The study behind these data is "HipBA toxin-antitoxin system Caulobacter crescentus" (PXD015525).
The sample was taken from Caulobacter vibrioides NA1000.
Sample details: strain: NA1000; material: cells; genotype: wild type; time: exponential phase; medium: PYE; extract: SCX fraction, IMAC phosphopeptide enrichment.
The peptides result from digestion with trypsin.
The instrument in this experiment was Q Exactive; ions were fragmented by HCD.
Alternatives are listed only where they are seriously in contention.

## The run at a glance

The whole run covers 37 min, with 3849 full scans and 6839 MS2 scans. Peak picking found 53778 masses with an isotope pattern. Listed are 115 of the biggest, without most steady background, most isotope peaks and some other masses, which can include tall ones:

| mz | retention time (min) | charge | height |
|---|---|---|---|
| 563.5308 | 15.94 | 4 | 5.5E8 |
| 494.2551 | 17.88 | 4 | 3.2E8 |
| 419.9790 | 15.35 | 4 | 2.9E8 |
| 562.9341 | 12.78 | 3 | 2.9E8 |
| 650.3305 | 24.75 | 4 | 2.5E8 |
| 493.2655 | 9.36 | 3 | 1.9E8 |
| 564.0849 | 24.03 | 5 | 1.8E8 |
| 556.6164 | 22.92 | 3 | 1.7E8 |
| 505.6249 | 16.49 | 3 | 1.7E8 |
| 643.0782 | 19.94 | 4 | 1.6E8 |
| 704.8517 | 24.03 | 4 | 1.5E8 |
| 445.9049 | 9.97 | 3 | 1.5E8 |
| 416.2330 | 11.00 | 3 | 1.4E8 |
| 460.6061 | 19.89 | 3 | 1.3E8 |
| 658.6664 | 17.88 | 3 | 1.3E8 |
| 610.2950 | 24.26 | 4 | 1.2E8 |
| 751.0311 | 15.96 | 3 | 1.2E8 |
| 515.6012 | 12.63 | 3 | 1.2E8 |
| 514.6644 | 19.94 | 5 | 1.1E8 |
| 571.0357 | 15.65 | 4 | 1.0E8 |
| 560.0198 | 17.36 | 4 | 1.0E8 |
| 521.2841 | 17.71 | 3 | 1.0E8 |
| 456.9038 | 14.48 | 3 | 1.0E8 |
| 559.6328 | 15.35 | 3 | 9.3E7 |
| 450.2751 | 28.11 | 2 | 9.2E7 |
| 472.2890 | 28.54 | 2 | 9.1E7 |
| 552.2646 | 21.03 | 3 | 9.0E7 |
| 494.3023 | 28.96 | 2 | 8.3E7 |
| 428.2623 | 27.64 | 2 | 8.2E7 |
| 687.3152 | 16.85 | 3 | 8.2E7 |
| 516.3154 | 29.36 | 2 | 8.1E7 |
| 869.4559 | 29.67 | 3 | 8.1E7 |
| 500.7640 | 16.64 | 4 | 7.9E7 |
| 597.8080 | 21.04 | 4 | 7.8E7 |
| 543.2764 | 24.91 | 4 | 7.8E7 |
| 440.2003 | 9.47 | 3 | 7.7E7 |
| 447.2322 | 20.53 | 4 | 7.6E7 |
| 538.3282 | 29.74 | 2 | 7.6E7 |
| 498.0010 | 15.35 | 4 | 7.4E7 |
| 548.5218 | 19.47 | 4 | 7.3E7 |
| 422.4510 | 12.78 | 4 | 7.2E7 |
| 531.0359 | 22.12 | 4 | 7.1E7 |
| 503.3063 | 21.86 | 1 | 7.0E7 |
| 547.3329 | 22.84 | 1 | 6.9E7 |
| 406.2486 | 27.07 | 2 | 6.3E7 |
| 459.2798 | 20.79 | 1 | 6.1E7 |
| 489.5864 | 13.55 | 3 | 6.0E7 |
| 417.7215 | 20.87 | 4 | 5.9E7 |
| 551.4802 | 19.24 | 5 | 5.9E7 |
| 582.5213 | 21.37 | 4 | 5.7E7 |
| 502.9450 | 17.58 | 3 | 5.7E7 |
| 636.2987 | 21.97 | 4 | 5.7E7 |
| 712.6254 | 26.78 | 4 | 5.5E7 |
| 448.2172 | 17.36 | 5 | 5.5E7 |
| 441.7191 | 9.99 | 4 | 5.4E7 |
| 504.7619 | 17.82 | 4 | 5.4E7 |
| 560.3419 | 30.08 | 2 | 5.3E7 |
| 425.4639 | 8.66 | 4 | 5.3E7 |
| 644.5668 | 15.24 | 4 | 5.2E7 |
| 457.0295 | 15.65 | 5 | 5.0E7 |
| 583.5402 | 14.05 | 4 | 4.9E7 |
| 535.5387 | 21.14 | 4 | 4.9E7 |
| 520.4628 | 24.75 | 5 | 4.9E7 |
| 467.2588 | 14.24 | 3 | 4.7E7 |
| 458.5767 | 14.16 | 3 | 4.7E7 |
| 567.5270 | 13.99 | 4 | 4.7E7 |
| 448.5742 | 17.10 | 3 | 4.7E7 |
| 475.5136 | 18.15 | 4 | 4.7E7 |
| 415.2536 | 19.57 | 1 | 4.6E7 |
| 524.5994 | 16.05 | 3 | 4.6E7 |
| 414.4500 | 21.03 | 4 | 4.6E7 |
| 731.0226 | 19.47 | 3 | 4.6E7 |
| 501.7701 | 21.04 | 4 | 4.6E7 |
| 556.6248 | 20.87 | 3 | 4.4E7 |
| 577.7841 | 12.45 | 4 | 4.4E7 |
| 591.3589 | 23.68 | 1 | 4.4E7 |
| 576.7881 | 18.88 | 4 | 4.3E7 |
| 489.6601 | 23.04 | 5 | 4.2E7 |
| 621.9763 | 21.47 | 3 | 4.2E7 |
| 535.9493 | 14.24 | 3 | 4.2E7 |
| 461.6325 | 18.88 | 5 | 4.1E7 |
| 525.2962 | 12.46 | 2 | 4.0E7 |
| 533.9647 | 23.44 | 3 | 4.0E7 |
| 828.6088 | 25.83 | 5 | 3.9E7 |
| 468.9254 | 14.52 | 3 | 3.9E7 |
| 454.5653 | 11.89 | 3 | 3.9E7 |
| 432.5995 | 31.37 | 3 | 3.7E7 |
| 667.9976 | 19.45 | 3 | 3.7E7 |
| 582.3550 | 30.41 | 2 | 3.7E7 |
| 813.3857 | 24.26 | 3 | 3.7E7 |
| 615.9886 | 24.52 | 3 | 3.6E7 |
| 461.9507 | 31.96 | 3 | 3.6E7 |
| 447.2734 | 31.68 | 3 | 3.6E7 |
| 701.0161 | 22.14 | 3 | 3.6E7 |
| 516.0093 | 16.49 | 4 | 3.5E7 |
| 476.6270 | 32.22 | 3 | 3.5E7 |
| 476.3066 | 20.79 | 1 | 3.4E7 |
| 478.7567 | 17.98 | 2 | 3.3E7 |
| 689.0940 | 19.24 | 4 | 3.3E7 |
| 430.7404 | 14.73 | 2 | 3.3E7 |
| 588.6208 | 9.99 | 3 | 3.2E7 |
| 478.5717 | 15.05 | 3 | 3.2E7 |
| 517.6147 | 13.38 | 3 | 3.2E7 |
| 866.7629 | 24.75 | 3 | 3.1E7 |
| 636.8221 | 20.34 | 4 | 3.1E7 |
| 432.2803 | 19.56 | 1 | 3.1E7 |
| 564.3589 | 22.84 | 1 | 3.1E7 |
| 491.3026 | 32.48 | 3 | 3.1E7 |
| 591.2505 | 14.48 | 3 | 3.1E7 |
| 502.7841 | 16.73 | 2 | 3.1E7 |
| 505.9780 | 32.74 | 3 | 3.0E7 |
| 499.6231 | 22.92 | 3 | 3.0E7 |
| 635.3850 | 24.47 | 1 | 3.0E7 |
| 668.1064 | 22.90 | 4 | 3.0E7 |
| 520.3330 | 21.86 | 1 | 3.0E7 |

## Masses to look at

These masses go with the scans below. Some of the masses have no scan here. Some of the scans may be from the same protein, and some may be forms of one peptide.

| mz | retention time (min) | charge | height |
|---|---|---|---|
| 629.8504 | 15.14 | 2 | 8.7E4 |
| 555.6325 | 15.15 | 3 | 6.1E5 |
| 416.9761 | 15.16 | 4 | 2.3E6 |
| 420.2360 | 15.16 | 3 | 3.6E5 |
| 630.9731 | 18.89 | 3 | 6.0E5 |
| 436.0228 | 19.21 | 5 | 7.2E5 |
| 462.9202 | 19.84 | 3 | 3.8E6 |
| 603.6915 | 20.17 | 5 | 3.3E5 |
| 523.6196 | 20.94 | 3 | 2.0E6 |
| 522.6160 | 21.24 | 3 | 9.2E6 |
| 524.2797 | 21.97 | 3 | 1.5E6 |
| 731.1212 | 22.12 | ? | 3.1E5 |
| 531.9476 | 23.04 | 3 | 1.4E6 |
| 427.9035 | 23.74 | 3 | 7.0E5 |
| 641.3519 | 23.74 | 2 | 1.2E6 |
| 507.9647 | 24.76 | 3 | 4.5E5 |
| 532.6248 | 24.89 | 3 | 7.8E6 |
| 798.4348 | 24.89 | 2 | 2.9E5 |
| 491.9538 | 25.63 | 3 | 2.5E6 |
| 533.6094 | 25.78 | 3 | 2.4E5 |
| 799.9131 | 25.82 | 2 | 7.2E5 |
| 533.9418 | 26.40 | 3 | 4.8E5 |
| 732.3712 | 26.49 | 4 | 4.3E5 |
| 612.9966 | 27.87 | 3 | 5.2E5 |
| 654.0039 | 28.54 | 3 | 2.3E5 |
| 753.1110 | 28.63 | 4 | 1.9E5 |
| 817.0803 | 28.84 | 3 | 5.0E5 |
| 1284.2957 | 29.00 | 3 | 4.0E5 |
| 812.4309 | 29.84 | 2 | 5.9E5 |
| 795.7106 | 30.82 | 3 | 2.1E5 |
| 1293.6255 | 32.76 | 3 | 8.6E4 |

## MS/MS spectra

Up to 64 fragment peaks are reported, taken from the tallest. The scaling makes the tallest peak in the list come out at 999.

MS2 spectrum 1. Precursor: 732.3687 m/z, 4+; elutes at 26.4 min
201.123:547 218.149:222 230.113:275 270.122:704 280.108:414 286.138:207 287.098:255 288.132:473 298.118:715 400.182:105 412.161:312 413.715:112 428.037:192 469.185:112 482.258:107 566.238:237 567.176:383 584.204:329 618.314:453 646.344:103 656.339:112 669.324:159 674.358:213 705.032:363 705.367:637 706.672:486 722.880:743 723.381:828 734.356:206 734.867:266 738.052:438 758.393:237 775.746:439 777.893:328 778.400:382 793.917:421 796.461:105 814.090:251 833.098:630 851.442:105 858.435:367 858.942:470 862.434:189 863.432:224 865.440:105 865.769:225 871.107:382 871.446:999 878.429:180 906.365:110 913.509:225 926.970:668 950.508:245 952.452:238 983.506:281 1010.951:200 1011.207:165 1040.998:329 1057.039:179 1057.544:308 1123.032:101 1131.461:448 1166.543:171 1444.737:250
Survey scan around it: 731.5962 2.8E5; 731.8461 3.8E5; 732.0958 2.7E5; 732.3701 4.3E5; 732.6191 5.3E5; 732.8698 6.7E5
Top hit: EWNGDLVFLHEAAPGPADRSYGVQVAK - 0.99
Peak identities:
218.149: y2 +AK
674.358: y13^2+
1444.737: y14 +P
722.880: y14^2+
482.258: y14^3+
758.393: y15^2+ +A
793.917: y16^2+ +A
858.435: y17^2+ +E
926.970: y18^2+ +H
618.314: y18^3+
983.506: y19^2+ +L
1057.039: y20^2+ +F
705.032: y20^3+
738.052: y21^3+ +V
775.746: y22^3+ +L
814.090: y23^3+ +D
833.098: y24^3+ +G
871.107: y25^3+ +N
201.123: y2-NH3
298.118: b2-H2O
412.161: b3-H2O
469.185: b4-H2O
584.204: b5-H2O
288.132: a2
286.138: internal-GDL
287.098: internal-NGD
400.182: internal-NGDL
705.367: y20^3+ isotope
723.381: y14^2+ isotope
858.942: y17^2+ isotope
871.446: y25^3+ isotope
1057.544: y20^2+ isotope

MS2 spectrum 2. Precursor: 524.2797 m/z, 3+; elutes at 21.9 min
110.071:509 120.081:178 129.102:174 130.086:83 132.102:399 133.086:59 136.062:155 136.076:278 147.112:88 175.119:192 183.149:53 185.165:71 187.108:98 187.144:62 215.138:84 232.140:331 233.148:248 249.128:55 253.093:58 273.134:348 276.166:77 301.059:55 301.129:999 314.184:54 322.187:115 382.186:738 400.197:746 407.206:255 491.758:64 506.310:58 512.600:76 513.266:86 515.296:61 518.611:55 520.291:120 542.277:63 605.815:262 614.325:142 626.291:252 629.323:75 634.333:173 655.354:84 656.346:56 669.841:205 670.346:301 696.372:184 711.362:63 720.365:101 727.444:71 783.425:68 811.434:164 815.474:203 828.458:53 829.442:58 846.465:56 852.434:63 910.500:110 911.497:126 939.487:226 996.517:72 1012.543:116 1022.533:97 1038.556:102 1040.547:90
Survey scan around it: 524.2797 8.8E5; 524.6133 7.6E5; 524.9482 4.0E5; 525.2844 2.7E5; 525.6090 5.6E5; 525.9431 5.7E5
Top hit: HYVPEVTRVEQTL - 0.99
Peak identities:
132.102: y1 +L
233.148: y2 +T
846.465: y7
301.129: b2 +HY
400.197: b3 +V
249.128: b4^2+ +P
626.291: b5 +E
491.758: b8^2+ +VTR
605.815: b10^2+ +VE
669.841: b11^2+ +Q
720.365: b12^2+ +T
215.138: y2-H2O
828.458: y7-H2O
829.442: y7-NH3
382.186: b3-H2O
711.362: b12-H2O^2+
273.134: a2
110.071: immonium H
136.076: immonium Y
670.346: b11^2+ isotope

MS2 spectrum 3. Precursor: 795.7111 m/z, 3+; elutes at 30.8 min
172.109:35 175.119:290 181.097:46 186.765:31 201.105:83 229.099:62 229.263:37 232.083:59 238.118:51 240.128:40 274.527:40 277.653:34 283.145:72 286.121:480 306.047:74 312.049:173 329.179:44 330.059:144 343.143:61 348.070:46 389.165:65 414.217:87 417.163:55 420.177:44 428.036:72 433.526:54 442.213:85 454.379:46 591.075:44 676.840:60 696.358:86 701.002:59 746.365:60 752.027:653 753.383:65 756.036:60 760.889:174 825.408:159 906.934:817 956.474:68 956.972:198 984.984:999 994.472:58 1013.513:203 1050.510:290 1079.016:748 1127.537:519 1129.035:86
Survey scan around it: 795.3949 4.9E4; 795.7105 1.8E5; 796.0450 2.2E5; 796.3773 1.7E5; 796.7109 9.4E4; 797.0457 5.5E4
Top hit: MPGMGVYEEQIRQNMALFDR - 0.99
Peak identities:
175.119: y1 +R
994.472: y8
696.358: y11^2+ +QIR
760.889: y12^2+ +E
825.408: y13^2+ +E
906.934: y14^2+ +Y
956.474: y15^2+ +V
984.984: y16^2+ +G
1050.510: y17^2+ +M
1079.016: y18^2+ +G
1127.537: y19^2+ +P
752.027: y19^3+
229.099: b2 +MP
286.121: b3 +G
417.163: b4 +M
201.105: a2
389.165: a4
343.143: internal-PGMG
442.213: internal-PGMGV

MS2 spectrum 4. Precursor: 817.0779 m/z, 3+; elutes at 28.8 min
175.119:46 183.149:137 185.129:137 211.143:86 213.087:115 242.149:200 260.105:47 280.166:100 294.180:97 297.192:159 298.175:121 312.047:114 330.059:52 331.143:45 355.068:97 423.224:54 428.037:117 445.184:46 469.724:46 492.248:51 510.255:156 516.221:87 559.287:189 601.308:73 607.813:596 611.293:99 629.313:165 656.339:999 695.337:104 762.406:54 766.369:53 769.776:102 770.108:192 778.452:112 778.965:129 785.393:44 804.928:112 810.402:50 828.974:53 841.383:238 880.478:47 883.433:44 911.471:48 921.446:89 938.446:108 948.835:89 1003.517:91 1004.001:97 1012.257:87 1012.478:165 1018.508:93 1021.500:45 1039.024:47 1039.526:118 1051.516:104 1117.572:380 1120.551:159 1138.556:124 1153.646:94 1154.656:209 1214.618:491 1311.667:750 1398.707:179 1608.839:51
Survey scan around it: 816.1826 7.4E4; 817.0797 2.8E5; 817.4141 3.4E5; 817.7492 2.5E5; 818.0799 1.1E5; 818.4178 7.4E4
Top hit: LAGMAGGAPDPLSPPPFELEHAFK - 0.99
Peak identities:
294.180: y2 +FK
1117.572: y9
559.287: y9^2+
1214.618: y10 +P
607.813: y10^2+
1311.667: y11 +P
656.339: y11^2+
1398.707: y12 +S
1608.839: y14 +PL
804.928: y14^2+
1003.517: y19^2+
1039.024: y20^2+ +A
185.129: b2 +LA
242.149: b3 +G
629.313: b8
841.383: b10 +PD
938.446: b11 +P
1051.516: b12 +L
1138.556: b13 +S
611.293: b8-H2O
1120.551: b13-H2O
183.149: internal-PL-CO
211.143: internal-PL
213.087: internal-PD
260.105: internal-AGM
280.166: internal-PLS-H2O
298.175: internal-PLS
331.143: internal-AGMA
423.224: internal-PDPL
510.255: internal-PDPLS

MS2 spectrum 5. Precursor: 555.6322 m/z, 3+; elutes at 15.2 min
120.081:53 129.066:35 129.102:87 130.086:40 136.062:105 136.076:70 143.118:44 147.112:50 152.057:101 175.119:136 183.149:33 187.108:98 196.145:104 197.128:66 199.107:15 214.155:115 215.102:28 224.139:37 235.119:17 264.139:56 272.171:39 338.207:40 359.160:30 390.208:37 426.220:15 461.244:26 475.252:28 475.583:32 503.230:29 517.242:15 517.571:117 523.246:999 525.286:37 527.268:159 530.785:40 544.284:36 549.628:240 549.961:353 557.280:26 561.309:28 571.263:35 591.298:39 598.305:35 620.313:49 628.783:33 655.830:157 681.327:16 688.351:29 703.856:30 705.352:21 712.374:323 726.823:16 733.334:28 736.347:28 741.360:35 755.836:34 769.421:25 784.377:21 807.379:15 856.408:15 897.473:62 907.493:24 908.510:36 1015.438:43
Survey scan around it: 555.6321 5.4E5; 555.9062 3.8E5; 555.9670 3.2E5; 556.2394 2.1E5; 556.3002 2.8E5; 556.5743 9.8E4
Top hit: QILAQRVDVDHQSR - 0.99
Peak identities:
175.119: y1 +R
390.208: y3 +QS
527.268: y4 +H
264.139: y4^2+
741.360: y6 +VD
620.313: y10^2+
655.830: y11^2+ +A
712.374: y12^2+ +L
475.252: y12^3+
703.856: y12-NH3^2+
224.139: b2-H2O
338.207: b3-NH3
907.493: b8-NH3
214.155: a2
549.628: prec-H2O^3+
549.961: prec-NH3^3+
475.583: y12^3+ isotope

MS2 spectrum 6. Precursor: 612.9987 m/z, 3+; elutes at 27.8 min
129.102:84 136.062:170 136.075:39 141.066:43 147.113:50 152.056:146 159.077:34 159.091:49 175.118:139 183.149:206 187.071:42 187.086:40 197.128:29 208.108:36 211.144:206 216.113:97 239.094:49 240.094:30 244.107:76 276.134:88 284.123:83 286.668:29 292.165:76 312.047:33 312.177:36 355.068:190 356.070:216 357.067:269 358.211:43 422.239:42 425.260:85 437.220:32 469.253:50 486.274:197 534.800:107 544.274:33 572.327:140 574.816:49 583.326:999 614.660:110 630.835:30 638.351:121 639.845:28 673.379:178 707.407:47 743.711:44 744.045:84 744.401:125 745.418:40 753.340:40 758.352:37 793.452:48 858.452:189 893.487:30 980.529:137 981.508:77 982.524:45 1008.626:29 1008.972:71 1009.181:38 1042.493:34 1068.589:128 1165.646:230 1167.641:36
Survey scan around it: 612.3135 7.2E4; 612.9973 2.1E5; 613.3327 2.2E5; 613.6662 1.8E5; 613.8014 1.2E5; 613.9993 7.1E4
Top hit: ADPLFQPPLNATFIHR - 0.99
Peak identities:
175.118: y1 +R
312.177: y2 +H
425.260: y3 +I
572.327: y4 +F
286.668: y4^2+
673.379: y5 +T
858.452: y7 +NA
486.274: y8^2+ +L
1068.589: y9 +P
534.800: y9^2+
1165.646: y10 +P
583.326: y10^2+
187.071: b2 +AD
284.123: b3 +P
544.274: b5 +LF
574.816: y10-NH3^2+
638.351: y11-H2O^2+
159.077: a2
183.149: internal-PL-CO
211.144: internal-PL
276.134: internal-FQ
358.211: internal-PLF
422.239: internal-PPLN

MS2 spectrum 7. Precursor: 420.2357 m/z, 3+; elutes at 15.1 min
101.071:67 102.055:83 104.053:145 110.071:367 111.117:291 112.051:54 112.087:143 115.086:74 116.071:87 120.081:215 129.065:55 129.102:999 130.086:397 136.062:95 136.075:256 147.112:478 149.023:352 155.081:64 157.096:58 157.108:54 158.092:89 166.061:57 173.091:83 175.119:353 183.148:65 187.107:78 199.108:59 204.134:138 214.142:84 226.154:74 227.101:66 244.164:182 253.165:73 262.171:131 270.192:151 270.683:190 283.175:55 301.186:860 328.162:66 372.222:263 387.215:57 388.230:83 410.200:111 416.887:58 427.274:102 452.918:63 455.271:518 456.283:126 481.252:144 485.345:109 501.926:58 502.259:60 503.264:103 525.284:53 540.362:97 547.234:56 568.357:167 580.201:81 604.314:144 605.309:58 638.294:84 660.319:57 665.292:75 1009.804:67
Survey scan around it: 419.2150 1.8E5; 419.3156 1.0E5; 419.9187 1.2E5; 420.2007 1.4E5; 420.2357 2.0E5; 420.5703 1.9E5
Top hit: LRGQLSTMAPGK - 0.99
Peak identities:
147.112: y1 +K
204.134: y2 +G
301.186: y3 +P
372.222: y4 +A
503.264: y5 +M
604.314: y6 +T
270.192: b2 +LR
455.271: b4 +GQ
568.357: b5 +L
129.102: y1-H2O
130.086: y1-NH3
187.107: y2-NH3
283.175: y3-H2O
253.165: b2-NH3
427.274: a4
540.362: a5
101.071: immonium Q
104.053: immonium M
112.087: immonium R-NH3

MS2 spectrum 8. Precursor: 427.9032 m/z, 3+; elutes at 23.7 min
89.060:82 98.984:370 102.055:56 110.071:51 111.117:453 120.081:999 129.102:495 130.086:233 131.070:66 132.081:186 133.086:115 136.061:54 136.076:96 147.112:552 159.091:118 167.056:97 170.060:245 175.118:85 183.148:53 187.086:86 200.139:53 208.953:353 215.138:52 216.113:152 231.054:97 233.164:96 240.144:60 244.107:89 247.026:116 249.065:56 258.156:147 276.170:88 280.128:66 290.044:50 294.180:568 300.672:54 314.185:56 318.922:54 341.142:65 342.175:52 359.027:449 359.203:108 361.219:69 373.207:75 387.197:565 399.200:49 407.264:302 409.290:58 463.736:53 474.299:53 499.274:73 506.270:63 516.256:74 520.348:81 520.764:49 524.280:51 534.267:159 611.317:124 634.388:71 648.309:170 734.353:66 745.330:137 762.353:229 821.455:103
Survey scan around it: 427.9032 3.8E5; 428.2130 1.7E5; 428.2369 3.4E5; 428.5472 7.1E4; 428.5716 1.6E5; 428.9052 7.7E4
Top hit: RTEFNNLIFK - 0.99
Peak identities:
147.112: y1 +K
294.180: y2 +F
407.264: y3 +I
520.348: y4 +L
634.388: y5 +N
258.156: b2 +RT
387.197: b3 +E
534.267: b4 +F
648.309: b5 +N
762.353: b6 +N
129.102: y1-H2O
130.086: y1-NH3
276.170: y2-H2O
240.144: b2-H2O
516.256: b4-H2O
745.330: b6-NH3
359.203: a3
506.270: a4
734.353: a6
342.175: internal-NNL
102.055: immonium E
120.081: immonium F
Probably mixed in: WFKPISYSVR/3 at m/z 428.23, with y1 175.118, y3 361.219, y4 524.280, y5 611.317, y7 821.455

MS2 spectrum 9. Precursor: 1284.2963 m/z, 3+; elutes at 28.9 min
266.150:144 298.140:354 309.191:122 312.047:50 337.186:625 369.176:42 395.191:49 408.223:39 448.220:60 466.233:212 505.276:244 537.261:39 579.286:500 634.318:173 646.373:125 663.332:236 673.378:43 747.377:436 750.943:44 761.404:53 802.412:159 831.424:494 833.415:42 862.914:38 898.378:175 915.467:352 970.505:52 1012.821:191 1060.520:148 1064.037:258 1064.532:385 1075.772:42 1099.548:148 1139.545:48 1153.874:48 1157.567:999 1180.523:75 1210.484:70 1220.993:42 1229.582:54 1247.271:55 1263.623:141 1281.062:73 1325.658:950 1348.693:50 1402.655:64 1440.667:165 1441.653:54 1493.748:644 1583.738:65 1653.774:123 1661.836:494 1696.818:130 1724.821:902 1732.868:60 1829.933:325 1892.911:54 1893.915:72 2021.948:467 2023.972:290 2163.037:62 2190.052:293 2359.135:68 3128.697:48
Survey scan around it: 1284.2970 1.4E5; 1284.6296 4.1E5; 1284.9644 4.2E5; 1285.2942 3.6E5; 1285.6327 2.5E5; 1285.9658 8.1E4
Top hit: MFSPFAYVRPEDAAAAPAEPAPAPAPAPPSDDSLADLK - 0.90
Peak identities:
646.373: y6
761.404: y7 +D
1060.520: y10 +PSD
1157.567: y11 +P
579.286: y11^2+
1493.748: y15
747.377: y15^2+
1661.836: y17 +PA
831.424: y17^2+
1732.868: y18 +A
1829.933: y19 +P
915.467: y19^2+
1064.037: y22^2+ +PAE
1099.548: b9
1325.658: b11 +PE
663.332: b11^2+
1440.667: b12 +D
1653.774: b15 +AAA
1724.821: b16 +A
862.914: b16^2+
1892.911: b18 +PA
2021.948: b19 +E
2190.052: b21 +PA
1263.623: b25^2+
1139.545: y11-H2O
1696.818: a16
266.150: internal-PAP
298.140: internal-PAE
337.186: internal-PAPA
369.176: internal-APAE
395.191: internal-PAEP
466.233: internal-PAEPA
505.276: internal-PAPAPA
1064.532: y22^2+ isotope
1893.915: b18 isotope

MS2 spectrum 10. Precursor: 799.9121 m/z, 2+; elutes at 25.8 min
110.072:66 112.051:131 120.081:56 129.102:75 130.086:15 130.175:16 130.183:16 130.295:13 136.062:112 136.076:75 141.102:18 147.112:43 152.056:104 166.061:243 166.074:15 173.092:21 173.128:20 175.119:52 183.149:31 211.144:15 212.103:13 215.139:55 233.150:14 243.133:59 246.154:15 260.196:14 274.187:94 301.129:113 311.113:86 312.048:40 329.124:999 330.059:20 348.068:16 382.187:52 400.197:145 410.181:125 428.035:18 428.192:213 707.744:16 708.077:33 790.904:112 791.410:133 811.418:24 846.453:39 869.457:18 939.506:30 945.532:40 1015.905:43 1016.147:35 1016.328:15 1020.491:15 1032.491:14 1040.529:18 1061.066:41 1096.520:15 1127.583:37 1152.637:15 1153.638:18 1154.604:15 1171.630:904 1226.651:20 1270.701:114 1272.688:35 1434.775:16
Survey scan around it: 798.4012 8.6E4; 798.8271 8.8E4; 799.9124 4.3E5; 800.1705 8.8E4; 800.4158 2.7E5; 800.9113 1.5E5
Relative to scan 2, this peptide measures about 27.99 Da heavier. Recurring here: scan 2's y2. Shifted by that mass: that scan's b2 to 329.124, b3 to 428.192.
Top hit: (+27.99)-HYVPEVTRVEQTL - 0.90
Peak identities:
233.150: y2 +TL
945.532: y8
1171.630: y10 +PE
1270.701: y11 +V
166.061: b1 +(+27.99)-H
329.124: b2 +Y
428.192: b3 +V
215.139: y2-H2O
1154.604: y10-NH3
311.113: b2-H2O
410.181: b3-H2O
301.129: a2
400.197: a3
790.904: prec-H2O^2+
110.072: immonium H
136.076: immonium Y
791.410: prec-H2O^2+ isotope

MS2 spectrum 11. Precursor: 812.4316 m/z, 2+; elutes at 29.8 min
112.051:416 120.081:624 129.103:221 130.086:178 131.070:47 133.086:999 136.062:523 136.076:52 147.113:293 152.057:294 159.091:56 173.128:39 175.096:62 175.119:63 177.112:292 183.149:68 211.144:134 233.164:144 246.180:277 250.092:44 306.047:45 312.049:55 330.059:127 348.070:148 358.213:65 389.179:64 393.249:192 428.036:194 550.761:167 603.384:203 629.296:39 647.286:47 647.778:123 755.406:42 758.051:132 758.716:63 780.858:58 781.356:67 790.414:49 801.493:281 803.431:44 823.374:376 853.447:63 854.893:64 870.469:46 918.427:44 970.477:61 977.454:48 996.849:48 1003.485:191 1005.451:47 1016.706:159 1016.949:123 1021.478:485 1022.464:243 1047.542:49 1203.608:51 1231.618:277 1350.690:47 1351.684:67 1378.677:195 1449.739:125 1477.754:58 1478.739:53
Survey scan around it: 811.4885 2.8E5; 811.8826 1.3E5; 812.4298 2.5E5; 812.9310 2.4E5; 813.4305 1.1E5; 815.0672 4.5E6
Top hit: (+27.99)-VFNYRDPTPLFVK - 0.85; alternatively another sequence or form - 0.15
Peak identities:
147.113: y1 +K
246.180: y2 +V
393.249: y3 +F
603.384: y5 +PL
801.493: y7 +PT
389.179: b3 +(+27.99)-VFN
823.374: b6 +YRD
1021.478: b8 +PT
1231.618: b10 +PL
1378.677: b11 +F
1477.754: b12 +V
129.103: y1-H2O
130.086: y1-NH3
550.761: b9-H2O^2+
1203.608: a10
1350.690: a11
803.431: prec-H2O^2+
358.213: internal-PLF
120.081: immonium F
136.076: immonium Y
1351.684: a11 isotope

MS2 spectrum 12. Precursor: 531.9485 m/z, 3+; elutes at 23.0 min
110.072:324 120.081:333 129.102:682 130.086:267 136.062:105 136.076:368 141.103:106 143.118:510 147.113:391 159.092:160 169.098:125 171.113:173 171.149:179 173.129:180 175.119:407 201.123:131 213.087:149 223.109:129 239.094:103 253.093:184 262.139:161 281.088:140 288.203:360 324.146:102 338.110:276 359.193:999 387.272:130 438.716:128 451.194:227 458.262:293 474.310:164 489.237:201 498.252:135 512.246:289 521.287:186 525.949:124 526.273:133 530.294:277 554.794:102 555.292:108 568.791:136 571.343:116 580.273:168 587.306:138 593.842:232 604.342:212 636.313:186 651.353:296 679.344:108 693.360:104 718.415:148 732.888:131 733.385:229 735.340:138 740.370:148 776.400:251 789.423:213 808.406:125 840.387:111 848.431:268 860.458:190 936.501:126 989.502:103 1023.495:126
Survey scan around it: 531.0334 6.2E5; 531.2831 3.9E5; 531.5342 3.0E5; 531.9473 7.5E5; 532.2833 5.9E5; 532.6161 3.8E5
Top hit: (+27.99)-DHGLKPAEFIVPDK - 0.85; alternatively another sequence or form - 0.15
Peak identities:
147.113: y1 +K
262.139: y2 +D
359.193: y3 +P
458.262: y4 +V
571.343: y5 +I
718.415: y6 +F
281.088: b2 +(+27.99)-DH
338.110: b3 +G
451.194: b4 +L
438.716: b8^2+
1023.495: b9 +F
512.246: b9^2+
568.791: b10^2+ +I
129.102: y1-H2O
130.086: y1-NH3
253.093: a2
525.949: prec-H2O^3+
526.273: prec-NH3^3+
110.072: immonium H
120.081: immonium F

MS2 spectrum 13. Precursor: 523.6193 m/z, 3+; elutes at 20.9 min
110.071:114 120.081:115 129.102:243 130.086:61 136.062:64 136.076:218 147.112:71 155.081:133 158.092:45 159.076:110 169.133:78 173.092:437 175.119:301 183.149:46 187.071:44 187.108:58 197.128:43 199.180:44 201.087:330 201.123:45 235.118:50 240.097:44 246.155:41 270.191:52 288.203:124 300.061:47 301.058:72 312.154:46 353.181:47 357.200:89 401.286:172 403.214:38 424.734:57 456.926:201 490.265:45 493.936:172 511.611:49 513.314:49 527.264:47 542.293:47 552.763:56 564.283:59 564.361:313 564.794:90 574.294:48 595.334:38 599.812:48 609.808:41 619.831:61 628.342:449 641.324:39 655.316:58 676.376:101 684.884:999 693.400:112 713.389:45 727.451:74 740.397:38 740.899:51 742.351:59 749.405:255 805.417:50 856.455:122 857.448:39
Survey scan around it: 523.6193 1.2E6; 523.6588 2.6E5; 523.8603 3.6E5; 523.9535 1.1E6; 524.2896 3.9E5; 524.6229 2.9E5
Top hit: AEIKRDYEYLLR - 0.99
Peak identities:
175.119: y1 +R
288.203: y2 +L
401.286: y3 +L
856.455: y6 +YEY
628.342: y9^2+ +KRD
684.884: y10^2+ +I
456.926: y10^3+
749.405: y11^2+ +E
201.087: b2 +AE
713.389: b6
357.200: b6^2+
641.324: b10^2+
158.092: y1-NH3
270.191: y2-H2O
619.831: y9-NH3^2+
740.397: y11-H2O^2+
740.899: y11-NH3^2+
173.092: a2
513.314: internal-IKRD
136.076: immonium Y

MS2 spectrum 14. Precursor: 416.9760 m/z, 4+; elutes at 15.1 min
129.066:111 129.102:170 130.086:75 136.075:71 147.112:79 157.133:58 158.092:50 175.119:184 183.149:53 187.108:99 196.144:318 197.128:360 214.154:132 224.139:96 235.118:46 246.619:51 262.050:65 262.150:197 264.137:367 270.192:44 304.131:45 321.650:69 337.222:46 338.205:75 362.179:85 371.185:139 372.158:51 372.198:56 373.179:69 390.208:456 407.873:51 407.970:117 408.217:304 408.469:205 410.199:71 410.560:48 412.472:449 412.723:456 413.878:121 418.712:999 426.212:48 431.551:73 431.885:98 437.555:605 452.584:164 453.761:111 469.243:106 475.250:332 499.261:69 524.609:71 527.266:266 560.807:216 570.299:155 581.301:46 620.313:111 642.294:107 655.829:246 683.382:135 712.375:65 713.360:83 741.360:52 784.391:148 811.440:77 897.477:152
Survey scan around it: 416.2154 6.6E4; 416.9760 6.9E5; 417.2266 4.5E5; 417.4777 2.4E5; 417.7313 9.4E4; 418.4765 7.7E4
Same neutral mass as scan 5, at another charge and at about the same time. Recurring here: that scan's y3, y4, y4^2+, y6, y10^2+, y11^2+, y12^2+ and y12^3+.
Top hit: QILAQRVDVDHQSR - 0.99
Peak identities:
175.119: y1 +R
262.150: y2 +S
390.208: y3 +Q
527.266: y4 +H
264.137: y4^2+
642.294: y5 +D
321.650: y5^2+
741.360: y6 +V
371.185: y6^2+
620.313: y10^2+
413.878: y10^3+
655.829: y11^2+ +A
437.555: y11^3+
712.375: y12^2+ +L
475.250: y12^3+
158.092: y1-NH3
372.198: y3-H2O
373.179: y3-NH3
362.179: y6-H2O^2+
224.139: b2-H2O
337.222: b3-H2O
338.205: b3-NH3
453.761: b8-H2O^2+
560.807: b10-H2O^2+
214.154: a2
412.472: prec-H2O^4+
412.723: prec-NH3^4+
499.261: internal-QRVD

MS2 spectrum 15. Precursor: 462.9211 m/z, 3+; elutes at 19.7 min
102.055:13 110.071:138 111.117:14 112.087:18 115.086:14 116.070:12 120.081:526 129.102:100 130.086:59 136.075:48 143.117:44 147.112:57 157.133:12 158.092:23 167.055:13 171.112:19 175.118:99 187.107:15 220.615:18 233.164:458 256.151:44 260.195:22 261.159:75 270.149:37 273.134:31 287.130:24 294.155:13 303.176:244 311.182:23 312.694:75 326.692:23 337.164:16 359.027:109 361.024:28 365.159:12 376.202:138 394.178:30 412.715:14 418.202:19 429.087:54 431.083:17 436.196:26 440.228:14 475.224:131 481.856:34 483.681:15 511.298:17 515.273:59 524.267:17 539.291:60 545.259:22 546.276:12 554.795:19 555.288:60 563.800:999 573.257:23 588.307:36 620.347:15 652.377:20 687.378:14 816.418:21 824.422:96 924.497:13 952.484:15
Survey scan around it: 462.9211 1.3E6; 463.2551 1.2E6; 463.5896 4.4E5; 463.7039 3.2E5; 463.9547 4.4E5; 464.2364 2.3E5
Top hit: FLPGREVLGDGAR - 0.99
Peak identities:
175.118: y1 +R
303.176: y3 +GA
418.202: y4 +D
475.224: y5 +G
588.307: y6 +L
687.378: y7 +V
816.418: y8 +E
515.273: y10^2+ +GR
563.800: y11^2+ +P
376.202: y11^3+
620.347: y12^2+ +L
261.159: b2 +FL
158.092: y1-NH3
554.795: y11-H2O^2+
555.288: y11-NH3^2+
233.164: a2
143.117: internal-LG-CO
171.112: internal-LG
311.182: internal-PGR
539.291: internal-PGREV
652.377: internal-PGREVL
102.055: immonium E
112.087: immonium R-NH3
120.081: immonium F

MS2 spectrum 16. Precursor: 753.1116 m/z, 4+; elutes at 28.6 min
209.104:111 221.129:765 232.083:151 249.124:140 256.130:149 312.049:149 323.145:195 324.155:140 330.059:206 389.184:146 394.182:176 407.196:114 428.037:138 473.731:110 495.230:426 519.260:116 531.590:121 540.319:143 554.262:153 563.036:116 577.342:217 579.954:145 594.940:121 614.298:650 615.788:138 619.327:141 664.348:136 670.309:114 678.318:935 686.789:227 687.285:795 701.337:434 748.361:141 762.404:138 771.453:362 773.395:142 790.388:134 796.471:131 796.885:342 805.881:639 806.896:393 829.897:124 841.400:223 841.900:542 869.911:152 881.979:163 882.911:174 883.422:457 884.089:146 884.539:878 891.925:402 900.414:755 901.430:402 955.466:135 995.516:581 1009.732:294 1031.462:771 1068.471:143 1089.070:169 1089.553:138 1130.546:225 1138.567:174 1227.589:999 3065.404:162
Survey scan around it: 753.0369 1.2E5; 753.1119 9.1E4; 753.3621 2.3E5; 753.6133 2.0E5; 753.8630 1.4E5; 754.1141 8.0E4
Top hit: NAHATPTPAHEIDPTGATPVMAQFFEMK - 0.99
Peak identities:
407.196: y3 +EMK
554.262: y4 +F
701.337: y5 +F
900.414: y7 +AQ
1031.462: y8 +M
1130.546: y9 +V
1227.589: y10 +P
614.298: y10^2+
323.145: b3 +NAH
394.182: b4 +A
495.230: b5 +T
790.388: b8 +PTP
678.318: b13^2+
805.881: b16^2+ +PTG
841.400: b17^2+ +A
891.925: b18^2+ +T
389.184: y3-H2O
796.885: b16-H2O^2+
882.911: b18-H2O^2+
883.422: b18-NH3^2+
209.104: internal-AH
256.130: internal-PTG

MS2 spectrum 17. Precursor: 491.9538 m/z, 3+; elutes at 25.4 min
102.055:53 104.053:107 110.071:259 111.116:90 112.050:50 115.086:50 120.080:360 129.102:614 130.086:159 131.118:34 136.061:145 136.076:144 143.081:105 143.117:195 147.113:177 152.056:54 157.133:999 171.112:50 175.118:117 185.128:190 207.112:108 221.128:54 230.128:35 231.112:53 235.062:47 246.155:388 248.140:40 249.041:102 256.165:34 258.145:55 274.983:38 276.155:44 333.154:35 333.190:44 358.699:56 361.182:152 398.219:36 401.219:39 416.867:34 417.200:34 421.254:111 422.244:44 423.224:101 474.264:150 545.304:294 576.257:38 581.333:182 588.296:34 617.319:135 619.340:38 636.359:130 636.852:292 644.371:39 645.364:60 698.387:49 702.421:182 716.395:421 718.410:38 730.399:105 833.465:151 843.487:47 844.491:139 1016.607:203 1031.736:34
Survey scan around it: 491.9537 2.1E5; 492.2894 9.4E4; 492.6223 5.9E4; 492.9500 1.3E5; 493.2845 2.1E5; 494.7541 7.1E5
Top hit: ALQFGIKPPVFEK - 0.99
Peak identities:
147.113: y1 +K
276.155: y2 +E
423.224: y3 +F
619.340: y5 +PV
716.395: y6 +P
358.699: y6^2+
844.491: y7 +K
581.333: y10^2+ +FGI
645.364: y11^2+ +Q
185.128: b2 +AL
129.102: y1-H2O
130.086: y1-NH3
258.145: y2-H2O
698.387: y6-H2O
636.359: y11-H2O^2+
636.852: y11-NH3^2+
157.133: a2
143.117: internal-GI-CO
171.112: internal-GI
333.154: internal-QFG
102.055: immonium E
120.080: immonium F

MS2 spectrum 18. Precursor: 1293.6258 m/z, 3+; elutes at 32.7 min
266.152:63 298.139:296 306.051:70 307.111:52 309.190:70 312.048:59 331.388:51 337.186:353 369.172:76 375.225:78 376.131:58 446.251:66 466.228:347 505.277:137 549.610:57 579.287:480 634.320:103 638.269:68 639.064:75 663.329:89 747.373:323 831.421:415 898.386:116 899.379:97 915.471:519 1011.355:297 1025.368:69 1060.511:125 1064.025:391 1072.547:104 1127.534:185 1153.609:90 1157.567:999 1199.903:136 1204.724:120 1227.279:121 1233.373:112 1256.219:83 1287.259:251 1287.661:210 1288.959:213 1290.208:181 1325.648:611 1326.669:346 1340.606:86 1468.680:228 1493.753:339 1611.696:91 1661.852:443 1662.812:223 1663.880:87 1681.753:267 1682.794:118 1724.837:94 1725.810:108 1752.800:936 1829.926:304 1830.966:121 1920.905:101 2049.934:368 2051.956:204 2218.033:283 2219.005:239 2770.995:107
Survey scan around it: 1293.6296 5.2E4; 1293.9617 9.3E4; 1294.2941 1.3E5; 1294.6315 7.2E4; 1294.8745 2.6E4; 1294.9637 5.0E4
Top hit: not identified

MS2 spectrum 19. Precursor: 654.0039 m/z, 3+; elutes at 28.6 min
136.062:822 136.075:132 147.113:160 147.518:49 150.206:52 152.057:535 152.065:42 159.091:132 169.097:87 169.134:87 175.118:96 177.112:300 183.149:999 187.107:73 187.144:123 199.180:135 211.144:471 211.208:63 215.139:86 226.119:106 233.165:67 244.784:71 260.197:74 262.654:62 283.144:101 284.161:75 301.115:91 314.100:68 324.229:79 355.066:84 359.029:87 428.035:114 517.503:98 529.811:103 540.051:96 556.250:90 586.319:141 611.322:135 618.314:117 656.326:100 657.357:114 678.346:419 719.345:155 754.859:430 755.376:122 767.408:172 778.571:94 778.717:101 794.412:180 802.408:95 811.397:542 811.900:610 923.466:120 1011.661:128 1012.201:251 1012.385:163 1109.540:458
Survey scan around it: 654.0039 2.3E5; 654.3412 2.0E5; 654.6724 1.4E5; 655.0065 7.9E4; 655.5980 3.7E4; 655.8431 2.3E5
Top hit: GAPILANDVWEHAYYLK - 0.99
Peak identities:
147.113: y1 +K
260.197: y2 +L
586.319: y4 +YY
657.357: y5 +A
794.412: y6 +H
923.466: y7 +E
1109.540: y8 +W
719.345: y11^2+ +NDV
754.859: y12^2+ +A
811.397: y13^2+ +L
226.119: b3 +GAP
802.408: y13-H2O^2+
301.115: internal-AND
324.229: internal-PIL
136.075: immonium Y
159.091: immonium W
811.900: y13^2+ isotope

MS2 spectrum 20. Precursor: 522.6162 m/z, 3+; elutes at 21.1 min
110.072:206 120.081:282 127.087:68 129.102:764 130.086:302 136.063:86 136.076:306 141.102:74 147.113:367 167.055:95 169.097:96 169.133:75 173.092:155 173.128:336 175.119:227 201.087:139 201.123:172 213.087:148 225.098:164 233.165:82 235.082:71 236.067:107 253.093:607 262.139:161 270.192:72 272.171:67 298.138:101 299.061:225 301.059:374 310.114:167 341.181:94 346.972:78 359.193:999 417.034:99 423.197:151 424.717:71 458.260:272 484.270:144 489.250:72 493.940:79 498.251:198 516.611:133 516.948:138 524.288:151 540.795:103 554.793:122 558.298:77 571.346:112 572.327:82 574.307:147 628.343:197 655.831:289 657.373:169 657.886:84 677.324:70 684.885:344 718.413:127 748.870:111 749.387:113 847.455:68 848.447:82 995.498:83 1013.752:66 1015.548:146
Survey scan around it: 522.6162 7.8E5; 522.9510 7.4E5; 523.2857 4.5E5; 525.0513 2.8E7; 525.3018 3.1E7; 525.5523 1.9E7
Against scan 12, the neutral mass is about 28.00 Da lighter. Shared peaks include that scan's y1, y2, y3, y4, y5 and y6. Shifted by that mass, divided by the ion's charge: that scan's b2 to 253.093, b3 to 310.114, b4 to 423.197, b8^2+ to 424.717, b9 to 995.498.
Top hit: DHGLKPAEFIVPDK - 0.99
Peak identities:
147.113: y1 +K
262.139: y2 +D
359.193: y3 +P
458.260: y4 +V
571.346: y5 +I
718.413: y6 +F
847.455: y7 +E
1015.548: y9 +PA
572.327: y10^2+ +K
657.373: y12^2+ +GL
484.270: y13^3+ +H
253.093: b2 +DH
310.114: b3 +G
423.197: b4 +L
424.717: b8^2+
995.498: b9 +F
498.251: b9^2+
554.793: b10^2+ +I
129.102: y1-H2O
130.086: y1-NH3
341.181: y3-H2O
235.082: b2-H2O
489.250: b9-H2O^2+
225.098: a2
516.611: prec-H2O^3+
141.102: internal-PA-CO
169.097: internal-PA
173.092: internal-AE-CO
201.087: internal-AE
213.087: internal-PD
298.138: internal-PAE
110.072: immonium H
120.081: immonium F
516.948: prec-H2O^3+ isotope

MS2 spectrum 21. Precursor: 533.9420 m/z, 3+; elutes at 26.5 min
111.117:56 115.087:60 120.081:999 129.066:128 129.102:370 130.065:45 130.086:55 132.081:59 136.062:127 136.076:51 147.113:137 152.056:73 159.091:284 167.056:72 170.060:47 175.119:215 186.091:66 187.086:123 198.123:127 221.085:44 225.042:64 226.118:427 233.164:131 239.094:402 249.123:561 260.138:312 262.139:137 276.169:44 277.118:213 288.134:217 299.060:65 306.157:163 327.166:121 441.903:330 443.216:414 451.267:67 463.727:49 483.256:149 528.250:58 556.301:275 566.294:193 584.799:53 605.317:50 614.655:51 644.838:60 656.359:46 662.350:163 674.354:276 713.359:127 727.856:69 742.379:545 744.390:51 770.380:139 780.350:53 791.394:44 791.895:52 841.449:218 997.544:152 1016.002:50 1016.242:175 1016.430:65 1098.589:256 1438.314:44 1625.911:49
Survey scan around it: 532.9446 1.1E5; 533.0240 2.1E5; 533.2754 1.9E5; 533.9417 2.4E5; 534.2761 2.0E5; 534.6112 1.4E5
Top hit: FEPQTGVVWLHMR - 0.99
Peak identities:
175.119: y1 +R
306.157: y2 +M
443.216: y3 +H
556.301: y4 +L
742.379: y5 +W
841.449: y6 +V
997.544: y8 +GV
1098.589: y9 +T
662.350: y11^2+ +PQ
441.903: y11^3+
277.118: b2 +FE
713.359: b12^2+
605.317: y10-NH3^2+
249.123: a2
198.123: internal-PQ-CO
226.118: internal-PQ
327.166: internal-PQT
483.256: internal-PQTGV
120.081: immonium F
159.091: immonium W

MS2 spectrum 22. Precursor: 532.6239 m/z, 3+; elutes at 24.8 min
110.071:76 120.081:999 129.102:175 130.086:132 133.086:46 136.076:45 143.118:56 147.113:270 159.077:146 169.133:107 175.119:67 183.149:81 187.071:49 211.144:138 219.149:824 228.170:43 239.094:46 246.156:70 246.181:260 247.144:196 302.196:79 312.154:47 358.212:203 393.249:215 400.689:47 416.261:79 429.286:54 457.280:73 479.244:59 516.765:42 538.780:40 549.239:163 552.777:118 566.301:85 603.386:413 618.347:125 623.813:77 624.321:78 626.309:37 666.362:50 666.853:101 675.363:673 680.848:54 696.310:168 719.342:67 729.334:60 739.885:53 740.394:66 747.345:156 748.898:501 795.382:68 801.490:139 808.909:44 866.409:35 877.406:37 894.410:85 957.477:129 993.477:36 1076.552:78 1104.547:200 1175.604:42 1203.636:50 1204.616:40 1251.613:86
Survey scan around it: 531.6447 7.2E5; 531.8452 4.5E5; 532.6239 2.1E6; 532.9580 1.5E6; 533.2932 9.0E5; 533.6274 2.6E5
Relative to scan 11, the neutral mass is about 28.00 Da lighter. Recurring here: scan 11's y1, y2, y3, y5 and y7. Shifted by that mass: that scan's b6 to 795.382, b8 to 993.477.
Top hit: VFNYRDPTPLFVK - 0.99
Peak identities:
147.113: y1 +K
246.181: y2 +V
393.249: y3 +F
603.386: y5 +PL
302.196: y5^2+
801.490: y7 +PT
618.347: y10^2+ +YRD
675.363: y11^2+ +N
748.898: y12^2+ +F
247.144: b2 +VF
795.382: b6
993.477: b8 +PT
129.102: y1-H2O
130.086: y1-NH3
228.170: y2-H2O
666.362: y11-H2O^2+
219.149: a2
183.149: internal-PL-CO
211.144: internal-PL
358.212: internal-PLF
457.280: internal-PLFV
549.239: internal-NYRD
120.081: immonium F
136.076: immonium Y

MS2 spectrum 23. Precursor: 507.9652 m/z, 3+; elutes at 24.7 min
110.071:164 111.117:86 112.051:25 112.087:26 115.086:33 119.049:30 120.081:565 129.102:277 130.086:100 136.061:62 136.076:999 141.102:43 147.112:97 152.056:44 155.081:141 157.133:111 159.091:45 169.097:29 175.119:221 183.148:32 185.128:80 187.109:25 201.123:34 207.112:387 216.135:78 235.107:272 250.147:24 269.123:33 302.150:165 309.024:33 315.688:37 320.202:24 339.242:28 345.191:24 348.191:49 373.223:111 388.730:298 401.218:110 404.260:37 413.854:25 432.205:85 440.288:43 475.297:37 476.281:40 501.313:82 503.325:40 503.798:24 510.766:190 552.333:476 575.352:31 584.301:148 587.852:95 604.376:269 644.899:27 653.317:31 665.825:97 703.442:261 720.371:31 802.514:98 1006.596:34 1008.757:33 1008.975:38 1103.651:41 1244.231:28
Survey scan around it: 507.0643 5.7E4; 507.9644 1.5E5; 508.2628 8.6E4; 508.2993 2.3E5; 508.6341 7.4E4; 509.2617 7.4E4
Top hit: YALAPGFVVTVTRK - 0.99
Peak identities:
147.112: y1 +K
404.260: y3 +TR
503.325: y4 +V
604.376: y5 +T
703.442: y6 +V
802.514: y7 +V
475.297: y8^2+ +F
1006.596: y9 +G
503.798: y9^2+
1103.651: y10 +P
552.333: y10^2+
587.852: y11^2+ +A
235.107: b2 +YA
348.191: b3 +L
720.371: b7
129.102: y1-H2O
130.086: y1-NH3
401.218: b4-H2O
207.112: a2
141.102: internal-AP-CO
155.081: internal-PG
157.133: internal-AL-CO
169.097: internal-AP
185.128: internal-AL
201.123: internal-VT
302.150: internal-PGF
112.087: immonium R-NH3
120.081: immonium F
136.076: immonium Y

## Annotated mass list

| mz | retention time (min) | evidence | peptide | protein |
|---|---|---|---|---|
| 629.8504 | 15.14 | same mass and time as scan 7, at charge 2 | LRGQLSTMAPGK | Methyl-accepting chemotaxis protein (A0A0H3C4X3) |
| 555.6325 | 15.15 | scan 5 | QILAQRVDVDHQSR | Beta-lactamase family protein (A0A0H3CDJ1) |
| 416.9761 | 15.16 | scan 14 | QILAQRVDVDHQSR | Beta-lactamase family protein (A0A0H3CDJ1) |
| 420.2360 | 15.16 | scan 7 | LRGQLSTMAPGK | Methyl-accepting chemotaxis protein (A0A0H3C4X3) |
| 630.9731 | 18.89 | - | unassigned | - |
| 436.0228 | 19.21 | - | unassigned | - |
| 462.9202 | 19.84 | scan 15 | FLPGREVLGDGAR | Mitochondrial-type Fe-S cluster assembly protein NFU (A0A0H3C5V1) |
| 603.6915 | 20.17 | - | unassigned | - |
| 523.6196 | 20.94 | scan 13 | AEIKRDYEYLLR | rne |
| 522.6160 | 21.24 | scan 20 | DHGLKPAEFIVPDK | lon |
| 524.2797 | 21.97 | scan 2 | HYVPEVTRVEQTL | Mitochondrial-type Fe-S cluster assembly protein NFU (A0A0H3C5V1) |
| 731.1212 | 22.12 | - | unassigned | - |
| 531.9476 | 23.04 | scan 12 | (+27.99)-DHGLKPAEFIVPDK | lon |
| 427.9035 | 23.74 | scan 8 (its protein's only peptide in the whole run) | RTEFNNLIFK | Uncharacterized protein (A0A0H3C3T1) (rests on one peptide) |
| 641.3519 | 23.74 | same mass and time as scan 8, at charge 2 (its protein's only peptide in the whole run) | RTEFNNLIFK | Uncharacterized protein (A0A0H3C3T1) (rests on one peptide) |
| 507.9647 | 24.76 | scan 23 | YALAPGFVVTVTRK | Beta-lactamase family protein (A0A0H3CDJ1) |
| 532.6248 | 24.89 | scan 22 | VFNYRDPTPLFVK | rne |
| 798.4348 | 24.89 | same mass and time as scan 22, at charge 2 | VFNYRDPTPLFVK | rne |
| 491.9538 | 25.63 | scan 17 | ALQFGIKPPVFEK | lon |
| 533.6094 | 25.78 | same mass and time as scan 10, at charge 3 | (+27.99)-HYVPEVTRVEQTL | Mitochondrial-type Fe-S cluster assembly protein NFU (A0A0H3C5V1) |
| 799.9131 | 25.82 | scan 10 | (+27.99)-HYVPEVTRVEQTL | Mitochondrial-type Fe-S cluster assembly protein NFU (A0A0H3C5V1) |
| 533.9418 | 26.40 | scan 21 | FEPQTGVVWLHMR | Mitochondrial-type Fe-S cluster assembly protein NFU (A0A0H3C5V1) |
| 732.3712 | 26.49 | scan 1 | EWNGDLVFLHEAAPGPADRSYGVQVAK | mutS |
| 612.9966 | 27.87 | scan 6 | ADPLFQPPLNATFIHR | mutS |
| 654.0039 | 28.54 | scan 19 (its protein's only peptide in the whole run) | GAPILANDVWEHAYYLK | Superoxide dismutase (A0A0H3C8Y7) (rests on one peptide) |
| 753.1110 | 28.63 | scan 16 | NAHATPTPAHEIDPTGATPVMAQFFEMK | mutS |
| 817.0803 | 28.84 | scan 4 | LAGMAGGAPDPLSPPPFELEHAFK | mutS |
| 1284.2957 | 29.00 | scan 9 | MFSPFAYVRPEDAAAAPAEPAPAPAPAPPSDDSLADLK | Methyl-accepting chemotaxis protein (A0A0H3C4X3) |
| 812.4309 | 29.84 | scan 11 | (+27.99)-VFNYRDPTPLFVK | rne |
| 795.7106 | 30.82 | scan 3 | MPGMGVYEEQIRQNMALFDR | Methyl-accepting chemotaxis protein (A0A0H3C4X3) |
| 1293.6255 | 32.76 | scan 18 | unassigned | - |

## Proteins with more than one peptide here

- Scans 1, 4, 6 and 16: 4 peptides of DNA mismatch repair protein MutS (mutS, Q9AC54). These scans cover residues 2-29, 397-420, 511-526 and 792-818 of its 903 residues.
- Scans 2, 10, 15 and 21: 3 peptides of Mitochondrial-type Fe-S cluster assembly protein NFU (CCNA_00060, A0A0H3C5V1). These scans cover residues 16-28, 143-155 and 178-190 of its 190 residues.
- Scans 3, 7 and 9: 3 peptides of Methyl-accepting chemotaxis protein (CCNA_00543, A0A0H3C4X3). These scans cover residues 127-158 and 162-199 of its 216 residues.
- Scans 5, 14 and 23: 2 peptides of Beta-lactamase family protein (CCNA_03603, A0A0H3CDJ1). These scans cover residues 47-60 and 501-514 of its 575 residues.
- Scans 11, 13 and 22: 2 peptides of Ribonuclease E (rne, A0A0H3CAR6). These scans cover residues 236-247 and 313-325 of its 898 residues.
- Scans 12, 17 and 20: 2 peptides of Lon protease (lon, B8GX12). These scans cover residues 509-522 and 644-656 of its 799 residues.